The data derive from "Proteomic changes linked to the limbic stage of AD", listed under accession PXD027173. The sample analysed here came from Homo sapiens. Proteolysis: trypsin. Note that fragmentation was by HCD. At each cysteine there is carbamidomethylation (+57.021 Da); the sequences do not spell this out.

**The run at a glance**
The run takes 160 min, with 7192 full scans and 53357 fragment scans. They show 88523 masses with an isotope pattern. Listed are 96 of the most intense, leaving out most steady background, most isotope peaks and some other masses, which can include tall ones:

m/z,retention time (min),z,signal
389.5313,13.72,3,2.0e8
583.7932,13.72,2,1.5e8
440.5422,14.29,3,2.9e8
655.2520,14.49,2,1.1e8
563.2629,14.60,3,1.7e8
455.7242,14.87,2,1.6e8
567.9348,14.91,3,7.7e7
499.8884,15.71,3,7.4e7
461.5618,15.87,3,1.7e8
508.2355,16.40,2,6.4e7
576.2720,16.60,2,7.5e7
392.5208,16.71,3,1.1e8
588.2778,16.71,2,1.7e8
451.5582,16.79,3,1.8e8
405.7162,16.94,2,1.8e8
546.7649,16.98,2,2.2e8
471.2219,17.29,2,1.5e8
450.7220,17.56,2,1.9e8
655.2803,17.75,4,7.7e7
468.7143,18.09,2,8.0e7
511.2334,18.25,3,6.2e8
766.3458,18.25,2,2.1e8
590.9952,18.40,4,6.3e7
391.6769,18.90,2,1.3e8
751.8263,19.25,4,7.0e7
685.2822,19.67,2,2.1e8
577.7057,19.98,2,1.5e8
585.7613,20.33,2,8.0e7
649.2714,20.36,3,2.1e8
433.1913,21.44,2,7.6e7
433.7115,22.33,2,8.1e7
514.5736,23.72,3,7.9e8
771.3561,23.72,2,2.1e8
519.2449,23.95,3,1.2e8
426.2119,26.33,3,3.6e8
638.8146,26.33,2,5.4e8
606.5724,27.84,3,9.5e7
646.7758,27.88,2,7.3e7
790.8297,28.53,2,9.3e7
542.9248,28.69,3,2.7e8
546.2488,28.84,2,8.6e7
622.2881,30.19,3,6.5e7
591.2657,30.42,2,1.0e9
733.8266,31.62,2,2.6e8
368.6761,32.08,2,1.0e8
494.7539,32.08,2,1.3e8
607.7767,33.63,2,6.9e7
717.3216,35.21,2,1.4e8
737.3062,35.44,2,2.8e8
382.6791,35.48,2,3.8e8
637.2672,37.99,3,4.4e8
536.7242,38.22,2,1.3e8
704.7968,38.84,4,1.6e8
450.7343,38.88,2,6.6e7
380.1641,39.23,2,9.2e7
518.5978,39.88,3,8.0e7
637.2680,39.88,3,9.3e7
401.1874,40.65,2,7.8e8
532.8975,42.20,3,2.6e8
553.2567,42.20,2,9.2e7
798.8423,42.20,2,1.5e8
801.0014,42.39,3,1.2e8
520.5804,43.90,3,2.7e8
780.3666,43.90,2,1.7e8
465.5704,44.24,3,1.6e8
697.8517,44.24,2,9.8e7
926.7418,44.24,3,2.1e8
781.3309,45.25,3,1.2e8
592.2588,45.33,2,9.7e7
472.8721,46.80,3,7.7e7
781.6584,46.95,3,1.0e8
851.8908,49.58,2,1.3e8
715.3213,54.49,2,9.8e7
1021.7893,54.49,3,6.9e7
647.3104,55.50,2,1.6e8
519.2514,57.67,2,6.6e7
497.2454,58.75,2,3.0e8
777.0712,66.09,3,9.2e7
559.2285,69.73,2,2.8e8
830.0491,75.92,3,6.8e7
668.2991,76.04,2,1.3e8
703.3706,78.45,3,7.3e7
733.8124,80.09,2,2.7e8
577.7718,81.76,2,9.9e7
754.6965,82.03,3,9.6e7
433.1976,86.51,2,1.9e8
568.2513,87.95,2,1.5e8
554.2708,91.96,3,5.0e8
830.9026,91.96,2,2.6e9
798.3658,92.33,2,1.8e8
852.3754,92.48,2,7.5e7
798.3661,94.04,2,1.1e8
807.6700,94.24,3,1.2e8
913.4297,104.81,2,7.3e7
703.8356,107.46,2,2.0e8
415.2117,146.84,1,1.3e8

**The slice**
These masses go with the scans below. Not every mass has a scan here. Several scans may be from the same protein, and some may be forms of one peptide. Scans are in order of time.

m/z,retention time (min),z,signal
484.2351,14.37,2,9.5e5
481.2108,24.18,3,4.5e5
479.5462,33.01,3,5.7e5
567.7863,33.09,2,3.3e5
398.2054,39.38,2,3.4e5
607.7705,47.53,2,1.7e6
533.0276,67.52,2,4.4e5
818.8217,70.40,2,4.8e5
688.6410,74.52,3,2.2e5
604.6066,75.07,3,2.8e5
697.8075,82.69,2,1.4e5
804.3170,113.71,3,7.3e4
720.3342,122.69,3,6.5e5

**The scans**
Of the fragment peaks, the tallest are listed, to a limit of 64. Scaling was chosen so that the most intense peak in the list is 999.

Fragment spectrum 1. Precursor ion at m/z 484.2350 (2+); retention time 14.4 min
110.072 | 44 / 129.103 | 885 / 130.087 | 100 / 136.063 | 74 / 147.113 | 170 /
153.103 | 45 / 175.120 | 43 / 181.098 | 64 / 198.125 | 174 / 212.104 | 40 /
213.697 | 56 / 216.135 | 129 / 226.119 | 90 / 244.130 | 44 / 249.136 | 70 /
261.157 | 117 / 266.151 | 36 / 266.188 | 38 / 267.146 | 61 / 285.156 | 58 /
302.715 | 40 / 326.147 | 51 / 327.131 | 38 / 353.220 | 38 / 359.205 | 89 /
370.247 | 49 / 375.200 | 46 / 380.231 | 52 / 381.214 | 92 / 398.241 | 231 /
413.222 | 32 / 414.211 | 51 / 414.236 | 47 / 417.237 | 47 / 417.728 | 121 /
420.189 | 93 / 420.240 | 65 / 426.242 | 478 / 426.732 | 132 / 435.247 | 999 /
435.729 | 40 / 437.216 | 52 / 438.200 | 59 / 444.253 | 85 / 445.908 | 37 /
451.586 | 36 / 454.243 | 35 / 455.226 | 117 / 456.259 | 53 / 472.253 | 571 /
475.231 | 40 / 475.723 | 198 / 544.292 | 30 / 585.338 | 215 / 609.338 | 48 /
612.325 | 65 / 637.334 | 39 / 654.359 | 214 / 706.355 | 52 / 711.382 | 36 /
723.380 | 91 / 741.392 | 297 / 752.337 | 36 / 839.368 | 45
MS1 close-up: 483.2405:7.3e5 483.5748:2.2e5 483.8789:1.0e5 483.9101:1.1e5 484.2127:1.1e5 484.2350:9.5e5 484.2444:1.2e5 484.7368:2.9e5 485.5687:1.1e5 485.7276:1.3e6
Labelled peaks: 147.11 (y1) | 261.16 (y2) | 375.20 (y3) | 472.25 (y4) | 585.34 (y5) | 752.34 (y6) | 839.37 (y7) | 420.19 (y7++) | 216.14 (b2) | 129.10 (y1-H2O) | 130.09 (y1-NH3) | 244.13 (y2-NH3) | 454.24 (y4-H2O) | 455.23 (y4-NH3) | 654.36 (y6-H3PO4) | 741.39 (y7-H3PO4) | 198.13 (b2-H2O) | 285.16 (b3-H3PO4) | 398.24 (b4-H3PO4) | 609.34 (b6-H3PO4) | 723.38 (b7-H3PO4) | 435.25 (precursor-H3PO4++) | 475.23 (precursor-H2O++) | 475.72 (precursor-NH3++) | 212.10 (PN internal) | 326.15 (PNN internal)
Hits: {"KSS(ph)IPNNK": "99%"}

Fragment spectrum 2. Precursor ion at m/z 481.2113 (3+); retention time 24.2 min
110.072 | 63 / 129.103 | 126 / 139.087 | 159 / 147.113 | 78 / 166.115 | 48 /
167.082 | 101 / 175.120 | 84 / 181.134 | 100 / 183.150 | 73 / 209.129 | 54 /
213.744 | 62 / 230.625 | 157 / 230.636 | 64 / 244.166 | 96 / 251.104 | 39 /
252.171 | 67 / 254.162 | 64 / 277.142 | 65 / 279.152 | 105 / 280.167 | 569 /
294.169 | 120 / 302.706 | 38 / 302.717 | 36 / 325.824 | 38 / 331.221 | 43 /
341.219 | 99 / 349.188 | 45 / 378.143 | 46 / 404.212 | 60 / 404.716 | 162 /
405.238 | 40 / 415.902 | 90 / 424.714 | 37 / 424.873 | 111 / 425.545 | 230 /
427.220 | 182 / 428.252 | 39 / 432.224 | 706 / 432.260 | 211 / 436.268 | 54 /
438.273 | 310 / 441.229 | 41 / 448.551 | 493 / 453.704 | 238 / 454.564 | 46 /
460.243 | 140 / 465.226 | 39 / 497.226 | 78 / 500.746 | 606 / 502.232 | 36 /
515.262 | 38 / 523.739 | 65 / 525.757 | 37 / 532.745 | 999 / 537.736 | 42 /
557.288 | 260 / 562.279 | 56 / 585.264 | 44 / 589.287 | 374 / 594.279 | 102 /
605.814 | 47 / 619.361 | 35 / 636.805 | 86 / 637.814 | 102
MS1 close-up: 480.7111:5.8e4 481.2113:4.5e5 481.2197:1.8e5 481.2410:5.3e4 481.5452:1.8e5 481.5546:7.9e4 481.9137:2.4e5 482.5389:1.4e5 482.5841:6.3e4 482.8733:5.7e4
Labelled peaks: 175.12 (y1) | 331.22 (y2) | 166.12 (y2++) | 230.64 (y3++) | 497.23 (y7++) | 532.75 (y8++) | 589.29 (y9++) | 637.81 (y10++) | 425.55 (y10+++) | 378.14 (b3) | 465.23 (y7-CH4SO++) | 500.75 (y8-CH4SO++) | 523.74 (y8-H2O++) | 557.29 (y9-CH4SO++) | 605.81 (y10-CH4SO++) | 167.08 (b2-H3PO4) | 280.17 (b3-H3PO4) | 585.26 (b10-H3PO4++) | 448.55 (precursor-H3PO4+++)
Hits: {"S(ph)PLAQM(ox)EEERR": "99%"}

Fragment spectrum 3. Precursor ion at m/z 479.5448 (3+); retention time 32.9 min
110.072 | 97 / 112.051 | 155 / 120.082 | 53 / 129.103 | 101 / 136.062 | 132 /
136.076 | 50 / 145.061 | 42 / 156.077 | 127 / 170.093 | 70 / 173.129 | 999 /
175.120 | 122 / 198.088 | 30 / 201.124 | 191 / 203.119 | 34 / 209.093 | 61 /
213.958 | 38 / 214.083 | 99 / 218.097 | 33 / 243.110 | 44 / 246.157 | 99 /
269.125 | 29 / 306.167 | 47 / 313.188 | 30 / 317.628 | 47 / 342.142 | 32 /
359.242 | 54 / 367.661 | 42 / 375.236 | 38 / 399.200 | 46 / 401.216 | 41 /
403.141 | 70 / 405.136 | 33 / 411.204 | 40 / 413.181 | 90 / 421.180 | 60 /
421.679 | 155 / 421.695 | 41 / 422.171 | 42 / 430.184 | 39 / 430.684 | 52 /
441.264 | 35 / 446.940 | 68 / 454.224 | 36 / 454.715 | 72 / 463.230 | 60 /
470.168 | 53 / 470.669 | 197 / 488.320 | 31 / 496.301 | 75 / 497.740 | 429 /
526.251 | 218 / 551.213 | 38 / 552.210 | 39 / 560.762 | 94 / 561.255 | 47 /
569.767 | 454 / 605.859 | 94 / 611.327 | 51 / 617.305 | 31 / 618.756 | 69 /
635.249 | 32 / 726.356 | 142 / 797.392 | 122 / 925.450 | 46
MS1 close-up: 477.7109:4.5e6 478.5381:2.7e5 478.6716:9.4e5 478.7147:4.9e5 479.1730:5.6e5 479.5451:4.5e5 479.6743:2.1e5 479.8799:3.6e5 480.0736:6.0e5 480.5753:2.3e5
Labelled peaks: 175.12 (y1) | 246.16 (y2) | 359.24 (y3) | 496.30 (y4) | 611.33 (y5) | 306.17 (y5++) | 726.36 (y6) | 797.39 (y7) | 399.20 (y7++) | 925.45 (y8) | 463.23 (y8++) | 618.76 (y11++) | 201.12 (b2) | 454.22 (y8-H2O++) | 454.72 (y8-NH3++) | 497.74 (y9-H3PO4++) | 526.25 (y10-H3PO4++) | 569.77 (y11-H3PO4++) | 173.13 (a2) | 145.06 (SG internal) | 110.07 (Imm-H)
Hits: {"SLSGS(ph)QADDHIAR": "98%"}

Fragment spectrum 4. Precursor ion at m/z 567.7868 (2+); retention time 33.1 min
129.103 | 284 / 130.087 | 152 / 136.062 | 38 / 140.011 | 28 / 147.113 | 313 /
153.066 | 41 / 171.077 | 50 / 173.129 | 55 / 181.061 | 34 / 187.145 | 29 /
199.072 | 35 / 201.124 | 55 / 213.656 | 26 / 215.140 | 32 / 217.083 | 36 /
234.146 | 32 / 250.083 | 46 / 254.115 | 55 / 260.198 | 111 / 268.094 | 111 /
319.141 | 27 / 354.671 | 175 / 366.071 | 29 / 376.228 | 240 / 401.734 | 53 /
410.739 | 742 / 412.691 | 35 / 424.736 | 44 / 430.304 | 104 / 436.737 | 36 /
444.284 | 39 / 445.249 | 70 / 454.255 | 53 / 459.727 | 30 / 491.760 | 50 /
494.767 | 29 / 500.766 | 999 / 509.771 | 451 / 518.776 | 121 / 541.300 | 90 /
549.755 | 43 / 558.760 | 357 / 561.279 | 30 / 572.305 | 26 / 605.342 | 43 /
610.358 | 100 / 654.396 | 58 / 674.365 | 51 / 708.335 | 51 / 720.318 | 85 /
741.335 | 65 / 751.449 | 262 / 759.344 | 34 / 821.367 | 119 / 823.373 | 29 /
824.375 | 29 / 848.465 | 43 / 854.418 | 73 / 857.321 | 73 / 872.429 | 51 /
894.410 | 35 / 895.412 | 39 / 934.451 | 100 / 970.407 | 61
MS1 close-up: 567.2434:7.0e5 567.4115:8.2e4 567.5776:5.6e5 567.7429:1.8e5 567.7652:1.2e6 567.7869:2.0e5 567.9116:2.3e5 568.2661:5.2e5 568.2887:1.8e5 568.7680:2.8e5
Labelled peaks: 720.32 (y6) | 821.37 (y7) | 934.45 (y8) | 201.12 (b2) | 173.13 (a2)
Hits: {"VTLTSEEEAR": "65%", "something else": "35%"}

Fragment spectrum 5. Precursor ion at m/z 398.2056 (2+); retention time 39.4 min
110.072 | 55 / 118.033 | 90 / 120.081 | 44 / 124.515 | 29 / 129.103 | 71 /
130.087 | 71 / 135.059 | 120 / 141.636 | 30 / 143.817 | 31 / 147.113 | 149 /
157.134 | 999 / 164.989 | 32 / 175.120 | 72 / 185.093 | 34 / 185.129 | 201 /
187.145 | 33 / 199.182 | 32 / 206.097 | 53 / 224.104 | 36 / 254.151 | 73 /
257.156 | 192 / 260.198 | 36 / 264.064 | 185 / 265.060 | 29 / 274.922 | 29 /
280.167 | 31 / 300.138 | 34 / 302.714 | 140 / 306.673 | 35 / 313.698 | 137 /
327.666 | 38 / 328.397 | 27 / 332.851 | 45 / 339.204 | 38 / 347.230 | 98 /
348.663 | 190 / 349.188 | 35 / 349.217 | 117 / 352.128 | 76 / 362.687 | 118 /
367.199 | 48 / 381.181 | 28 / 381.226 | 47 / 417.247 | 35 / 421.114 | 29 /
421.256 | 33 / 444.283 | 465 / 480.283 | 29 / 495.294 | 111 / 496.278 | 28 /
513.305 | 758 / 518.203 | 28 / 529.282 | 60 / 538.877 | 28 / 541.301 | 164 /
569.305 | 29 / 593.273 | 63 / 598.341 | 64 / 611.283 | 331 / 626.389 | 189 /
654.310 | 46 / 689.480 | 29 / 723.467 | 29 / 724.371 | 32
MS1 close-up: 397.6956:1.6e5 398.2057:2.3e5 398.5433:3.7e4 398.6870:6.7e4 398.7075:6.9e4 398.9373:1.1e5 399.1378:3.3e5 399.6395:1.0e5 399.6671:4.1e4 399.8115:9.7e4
Labelled peaks: 147.11 (y1) | 260.20 (y2) | 347.23 (y3) | 444.28 (y4) | 611.28 (y5) | 724.37 (y6) | 362.69 (y6++) | 185.13 (b2) | 352.13 (b3) | 129.10 (y1-H2O) | 130.09 (y1-NH3) | 513.31 (y5-H3PO4) | 593.27 (y5-H2O) | 257.16 (y5-H3PO4++) | 626.39 (y6-H3PO4) | 313.70 (y6-H3PO4++) | 254.15 (b3-H3PO4) | 518.20 (b5-H2O) | 157.13 (a2) | 349.22 (precursor-H3PO4++) | 185.09 (PS internal) | 265.06 (S(ph)P internal)
Hits: {"AIS(ph)PSIK": "50%", "ALS(ph)PSLK": "50%"}
I/L variants: identical fragment masses.

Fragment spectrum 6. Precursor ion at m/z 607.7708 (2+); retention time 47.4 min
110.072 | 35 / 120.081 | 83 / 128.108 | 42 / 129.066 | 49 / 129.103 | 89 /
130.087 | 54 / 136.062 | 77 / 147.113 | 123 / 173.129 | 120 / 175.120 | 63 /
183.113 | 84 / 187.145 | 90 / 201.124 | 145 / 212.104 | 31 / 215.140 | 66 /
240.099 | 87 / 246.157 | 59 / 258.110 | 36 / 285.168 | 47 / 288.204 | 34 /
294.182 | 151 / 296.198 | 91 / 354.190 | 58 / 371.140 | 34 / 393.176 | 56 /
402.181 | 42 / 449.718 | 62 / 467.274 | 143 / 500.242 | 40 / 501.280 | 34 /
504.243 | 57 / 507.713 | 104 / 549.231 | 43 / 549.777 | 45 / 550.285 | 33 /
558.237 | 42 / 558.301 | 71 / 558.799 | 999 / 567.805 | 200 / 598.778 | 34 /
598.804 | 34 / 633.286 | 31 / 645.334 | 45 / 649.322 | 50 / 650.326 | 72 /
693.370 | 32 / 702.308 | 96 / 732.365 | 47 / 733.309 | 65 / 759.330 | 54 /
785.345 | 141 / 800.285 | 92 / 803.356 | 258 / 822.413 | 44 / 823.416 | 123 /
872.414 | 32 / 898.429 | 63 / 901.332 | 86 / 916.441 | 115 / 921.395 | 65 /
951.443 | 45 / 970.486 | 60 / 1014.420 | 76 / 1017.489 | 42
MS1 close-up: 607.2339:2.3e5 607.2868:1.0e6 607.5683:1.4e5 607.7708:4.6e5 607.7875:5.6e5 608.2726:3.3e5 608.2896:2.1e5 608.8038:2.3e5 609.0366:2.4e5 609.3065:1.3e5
Labelled peaks: 175.12 (y1) | 246.16 (y2) | 504.24 (y4) | 633.29 (y5) | 800.29 (y6) | 901.33 (y7) | 1014.42 (y8) | 507.71 (y8++) | 558.24 (y9++) | 201.12 (b2) | 702.31 (y6-H3PO4) | 803.36 (y7-H3PO4) | 402.18 (y7-H3PO4++) | 916.44 (y8-H3PO4) | 1017.49 (y9-H3PO4) | 549.23 (y9-H2O++) | 183.11 (b2-H2O) | 296.20 (b3-H2O) | 173.13 (a2)
Hits: {"VTLTS(ph)EEEAR": "99%"}

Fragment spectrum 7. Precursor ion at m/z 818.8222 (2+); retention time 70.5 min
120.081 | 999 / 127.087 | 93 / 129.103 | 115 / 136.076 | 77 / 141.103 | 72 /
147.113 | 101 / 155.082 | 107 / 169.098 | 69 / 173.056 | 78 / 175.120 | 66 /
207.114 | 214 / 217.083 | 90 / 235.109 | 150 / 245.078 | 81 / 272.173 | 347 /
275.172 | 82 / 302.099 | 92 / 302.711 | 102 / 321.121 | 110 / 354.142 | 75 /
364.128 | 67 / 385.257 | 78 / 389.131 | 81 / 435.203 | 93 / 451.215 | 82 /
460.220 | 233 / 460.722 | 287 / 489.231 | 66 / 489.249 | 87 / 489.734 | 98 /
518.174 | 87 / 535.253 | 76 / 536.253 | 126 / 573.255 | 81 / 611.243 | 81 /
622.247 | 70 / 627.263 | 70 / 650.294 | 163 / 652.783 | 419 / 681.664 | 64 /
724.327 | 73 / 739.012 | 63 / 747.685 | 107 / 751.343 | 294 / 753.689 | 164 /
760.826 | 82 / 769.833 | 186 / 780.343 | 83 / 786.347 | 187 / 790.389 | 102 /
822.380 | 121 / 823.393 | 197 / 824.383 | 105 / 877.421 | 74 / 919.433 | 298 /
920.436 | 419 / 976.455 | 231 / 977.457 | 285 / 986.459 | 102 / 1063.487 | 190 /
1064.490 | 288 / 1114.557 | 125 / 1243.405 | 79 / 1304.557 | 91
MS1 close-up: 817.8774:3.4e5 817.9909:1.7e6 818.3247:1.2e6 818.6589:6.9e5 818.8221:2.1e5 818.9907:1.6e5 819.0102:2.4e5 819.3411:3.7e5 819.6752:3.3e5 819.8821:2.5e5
Labelled peaks: no ion series assigned
Hits: no reliable match

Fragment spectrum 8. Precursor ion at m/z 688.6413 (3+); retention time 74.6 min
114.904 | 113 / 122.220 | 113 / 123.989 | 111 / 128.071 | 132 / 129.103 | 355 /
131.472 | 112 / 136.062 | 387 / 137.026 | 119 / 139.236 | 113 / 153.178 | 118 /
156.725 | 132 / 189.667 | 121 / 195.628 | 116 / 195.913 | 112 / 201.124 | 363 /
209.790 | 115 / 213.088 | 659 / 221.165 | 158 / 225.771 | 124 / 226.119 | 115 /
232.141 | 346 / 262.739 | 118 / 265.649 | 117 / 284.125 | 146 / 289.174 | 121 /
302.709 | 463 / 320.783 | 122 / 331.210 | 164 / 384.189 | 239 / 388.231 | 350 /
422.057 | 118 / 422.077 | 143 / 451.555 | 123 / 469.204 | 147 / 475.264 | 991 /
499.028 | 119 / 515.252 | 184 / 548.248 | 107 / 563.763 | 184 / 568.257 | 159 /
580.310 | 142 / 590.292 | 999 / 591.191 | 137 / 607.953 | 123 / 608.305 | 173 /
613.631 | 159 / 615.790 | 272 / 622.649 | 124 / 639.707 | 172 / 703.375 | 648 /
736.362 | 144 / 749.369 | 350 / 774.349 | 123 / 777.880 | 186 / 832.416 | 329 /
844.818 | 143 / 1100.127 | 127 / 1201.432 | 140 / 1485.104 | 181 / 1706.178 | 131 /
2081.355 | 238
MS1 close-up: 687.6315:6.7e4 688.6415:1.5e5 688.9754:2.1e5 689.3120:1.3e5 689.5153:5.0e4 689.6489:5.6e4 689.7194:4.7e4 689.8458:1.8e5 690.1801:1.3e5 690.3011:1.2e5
Labelled peaks: 232.14 (y2) | 331.21 (y3) | 388.23 (y4) | 475.26 (y5) | 590.29 (y6) | 703.38 (y7) | 832.42 (y8) | 226.12 (b3) | 469.20 (b6) | 736.36 (b9) | 515.25 (y10-H3PO4++) | 615.79 (y12-H3PO4++) | 749.37 (y15-H3PO4++) | 777.88 (y16-H3PO4++) | 548.25 (b7-H2O) | 201.12 (LS internal) | 213.09 (PD internal) | 284.13 (APD internal)
Hits: {"GAPDAGPGLSNS(ph)QELDSGVGR": "90%", "GAPDAGPGLS(ph)NSQELDSGVGR": "10%"}
Positional isomers that this scan does not fully resolve.

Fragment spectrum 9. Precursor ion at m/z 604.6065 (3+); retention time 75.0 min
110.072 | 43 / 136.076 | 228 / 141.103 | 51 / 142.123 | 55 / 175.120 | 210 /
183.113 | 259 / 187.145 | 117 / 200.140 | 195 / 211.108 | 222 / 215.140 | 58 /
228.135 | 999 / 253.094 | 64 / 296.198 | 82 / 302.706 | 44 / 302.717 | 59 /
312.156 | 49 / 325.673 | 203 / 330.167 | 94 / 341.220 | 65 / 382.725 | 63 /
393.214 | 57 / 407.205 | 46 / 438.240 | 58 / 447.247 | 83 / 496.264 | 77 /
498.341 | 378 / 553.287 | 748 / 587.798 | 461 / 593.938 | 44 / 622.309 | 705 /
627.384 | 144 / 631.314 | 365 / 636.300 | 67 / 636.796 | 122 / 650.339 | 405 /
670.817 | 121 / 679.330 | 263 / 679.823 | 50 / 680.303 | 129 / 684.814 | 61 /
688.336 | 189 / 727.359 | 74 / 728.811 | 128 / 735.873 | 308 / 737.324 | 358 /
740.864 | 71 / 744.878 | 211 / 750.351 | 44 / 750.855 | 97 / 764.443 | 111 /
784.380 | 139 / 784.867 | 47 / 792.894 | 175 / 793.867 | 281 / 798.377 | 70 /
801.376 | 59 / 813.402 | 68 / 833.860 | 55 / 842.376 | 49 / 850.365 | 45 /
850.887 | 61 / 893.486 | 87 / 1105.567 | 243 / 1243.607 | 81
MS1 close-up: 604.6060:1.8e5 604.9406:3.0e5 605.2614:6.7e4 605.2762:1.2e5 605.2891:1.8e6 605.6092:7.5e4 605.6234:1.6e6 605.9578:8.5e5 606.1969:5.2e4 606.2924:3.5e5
Labelled peaks: 175.12 (y1) | 496.26 (y4) | 553.29 (y5) | 650.34 (y6) | 325.67 (y6++) | 813.40 (y7) | 407.21 (y7++) | 215.14 (b2) | 330.17 (b3) | 636.30 (y11-H3PO4++) | 750.35 (y13-H3PO4++) | 312.16 (b3-H2O) | 187.15 (a2) | 110.07 (Imm-H) | 136.08 (Imm-Y)
Hits: {"LTDLYS(ph)PEYPGPSHR": "99%"}

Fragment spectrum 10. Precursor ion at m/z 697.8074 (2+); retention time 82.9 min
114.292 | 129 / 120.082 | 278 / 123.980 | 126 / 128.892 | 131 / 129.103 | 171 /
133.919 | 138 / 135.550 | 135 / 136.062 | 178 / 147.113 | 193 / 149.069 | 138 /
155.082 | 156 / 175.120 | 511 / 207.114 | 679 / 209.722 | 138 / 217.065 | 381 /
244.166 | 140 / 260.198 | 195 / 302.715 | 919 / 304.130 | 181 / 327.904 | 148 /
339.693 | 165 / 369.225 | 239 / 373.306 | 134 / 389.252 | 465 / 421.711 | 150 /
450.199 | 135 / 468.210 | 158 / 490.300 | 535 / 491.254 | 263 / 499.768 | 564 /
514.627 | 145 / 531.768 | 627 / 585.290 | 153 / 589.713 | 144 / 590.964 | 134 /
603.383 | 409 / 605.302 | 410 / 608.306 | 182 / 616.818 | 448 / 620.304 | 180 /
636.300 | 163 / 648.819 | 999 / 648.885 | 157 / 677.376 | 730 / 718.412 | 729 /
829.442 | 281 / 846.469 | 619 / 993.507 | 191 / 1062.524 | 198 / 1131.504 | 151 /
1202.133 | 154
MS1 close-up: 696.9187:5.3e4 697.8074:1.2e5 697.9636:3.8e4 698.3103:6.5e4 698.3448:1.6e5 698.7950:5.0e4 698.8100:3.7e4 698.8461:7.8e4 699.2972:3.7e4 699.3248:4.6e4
Labelled peaks: 175.12 (y1) | 389.25 (y3) | 490.30 (y4) | 603.38 (y5) | 718.41 (y6) | 846.47 (y7) | 993.51 (y8) | 829.44 (y7-NH3) | 1062.52 (y9-H3PO4) | 531.77 (y9-H3PO4++) | 605.30 (y10-H3PO4++) | 304.13 (b3-H3PO4) | 207.11 (a2) | 648.82 (precursor-H3PO4++) | 120.08 (Imm-F)
Hits: {"SFS(ph)M(ox)QDLTTIR": "99%"}

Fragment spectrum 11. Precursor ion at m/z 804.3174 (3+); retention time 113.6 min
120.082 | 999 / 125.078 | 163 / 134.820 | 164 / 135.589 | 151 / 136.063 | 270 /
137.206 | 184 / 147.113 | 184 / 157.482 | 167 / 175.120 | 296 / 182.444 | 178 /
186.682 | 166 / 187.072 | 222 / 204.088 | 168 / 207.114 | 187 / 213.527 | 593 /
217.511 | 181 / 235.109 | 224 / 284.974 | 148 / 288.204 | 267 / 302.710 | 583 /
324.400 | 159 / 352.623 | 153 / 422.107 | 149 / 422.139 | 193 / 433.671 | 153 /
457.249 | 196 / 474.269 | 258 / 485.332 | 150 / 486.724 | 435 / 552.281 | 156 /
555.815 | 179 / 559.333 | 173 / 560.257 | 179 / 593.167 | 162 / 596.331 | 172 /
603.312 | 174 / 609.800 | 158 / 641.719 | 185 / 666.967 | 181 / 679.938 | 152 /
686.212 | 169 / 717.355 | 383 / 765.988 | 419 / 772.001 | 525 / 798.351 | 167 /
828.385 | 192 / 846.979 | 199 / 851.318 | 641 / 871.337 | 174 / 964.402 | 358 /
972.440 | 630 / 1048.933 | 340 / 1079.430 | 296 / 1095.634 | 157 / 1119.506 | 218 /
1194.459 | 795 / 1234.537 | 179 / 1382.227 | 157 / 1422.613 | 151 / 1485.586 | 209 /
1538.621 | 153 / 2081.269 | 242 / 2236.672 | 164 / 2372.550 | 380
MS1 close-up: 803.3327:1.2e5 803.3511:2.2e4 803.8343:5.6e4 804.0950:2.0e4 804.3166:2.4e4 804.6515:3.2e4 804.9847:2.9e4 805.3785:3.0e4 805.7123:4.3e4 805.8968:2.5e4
Labelled peaks: 175.12 (y1) | 288.20 (y2) | 474.27 (y4) | 603.31 (y5) | 717.36 (y6) | 851.32 (b7) | 964.40 (b8) | 1079.43 (b9) | 1194.46 (b10) | 828.39 (y7-H2O) | 972.44 (y9-H3PO4) | 486.72 (y9-H3PO4++) | 1119.51 (y10-H3PO4) | 560.26 (y10-H3PO4++) | 1234.54 (y11-H3PO4) | 187.07 (EG internal) | 120.08 (Imm-F)
Hits: {"DSDRDDFLDDFGS(ph)ENEGELR": "99%"}

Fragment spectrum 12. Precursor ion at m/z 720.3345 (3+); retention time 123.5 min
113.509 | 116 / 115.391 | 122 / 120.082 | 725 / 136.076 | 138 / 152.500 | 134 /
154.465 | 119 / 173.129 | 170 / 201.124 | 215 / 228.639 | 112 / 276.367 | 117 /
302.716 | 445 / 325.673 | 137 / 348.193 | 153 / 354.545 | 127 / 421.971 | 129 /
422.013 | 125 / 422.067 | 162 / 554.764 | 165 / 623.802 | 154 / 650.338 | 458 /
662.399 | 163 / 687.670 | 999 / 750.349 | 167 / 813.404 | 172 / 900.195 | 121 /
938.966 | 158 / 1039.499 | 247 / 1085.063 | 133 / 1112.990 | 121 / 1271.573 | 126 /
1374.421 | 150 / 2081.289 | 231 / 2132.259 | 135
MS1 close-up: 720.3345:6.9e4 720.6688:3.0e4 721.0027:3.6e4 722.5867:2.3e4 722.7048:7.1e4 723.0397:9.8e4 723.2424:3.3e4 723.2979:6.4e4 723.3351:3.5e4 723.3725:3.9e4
Compared with scan 9, this peptide measures about 347.18 Da heavier. The peaks in common include that scan's y6, y6++ and y7.
Labelled peaks: 650.34 (y6) | 325.67 (y6++) | 813.40 (y7) | 1039.50 (y9) | 201.12 (b2) | 348.19 (b3) | 554.76 (y10-H3PO4++) | 1271.57 (y11-H3PO4) | 750.35 (y13-H3PO4++) | 173.13 (a2) | 687.67 (precursor-H3PO4+++) | 120.08 (Imm-F) | 136.08 (Imm-Y)
Hits: {"SLFLTDLYS(ph)PEYPGPSHR": "90%"}

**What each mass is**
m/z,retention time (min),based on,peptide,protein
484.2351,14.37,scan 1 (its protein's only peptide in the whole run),KSS(ph)IPNNK,PTPRD (rests on one peptide)
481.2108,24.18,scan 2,S(ph)PLAQM(ox)EEERR,SEPTIN7
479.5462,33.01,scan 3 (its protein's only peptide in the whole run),SLSGS(ph)QADDHIAR,DPYSL4 (rests on one peptide)
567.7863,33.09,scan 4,VTLTSEEEAR (uncertain),"LDHA, if the peptide is right"
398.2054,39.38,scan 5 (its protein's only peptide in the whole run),AIS(ph)PSIK (I or L uncertain),SETX (or a close relative) (rests on one peptide)
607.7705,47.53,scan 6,VTLTS(ph)EEEAR,LDHA
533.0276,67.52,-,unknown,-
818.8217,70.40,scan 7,unknown,-
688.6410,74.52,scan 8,GAPDAGPGLSNS(ph)QELDSGVGR (site uncertain),PDZD4
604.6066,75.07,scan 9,LTDLYS(ph)PEYPGPSHR,SEPTIN7
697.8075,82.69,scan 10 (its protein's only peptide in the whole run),SFS(ph)M(ox)QDLTTIR,REEP1 (rests on one peptide)
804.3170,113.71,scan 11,DSDRDDFLDDFGS(ph)ENEGELR,PDZD4
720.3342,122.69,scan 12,SLFLTDLYS(ph)PEYPGPSHR,SEPTIN7

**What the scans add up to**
- Scans 2, 9 and 12: 3 peptides of Septin-7 (SEPTIN7, Q16181). These scans cover residues 69-86 and 334-344 of its 437 residues.
- Scans 8 and 11: 2 peptides of PDZ domain-containing protein 4 (PDZD4, Q76G19). These scans cover residues 224-243 and 262-282 of its 769 residues.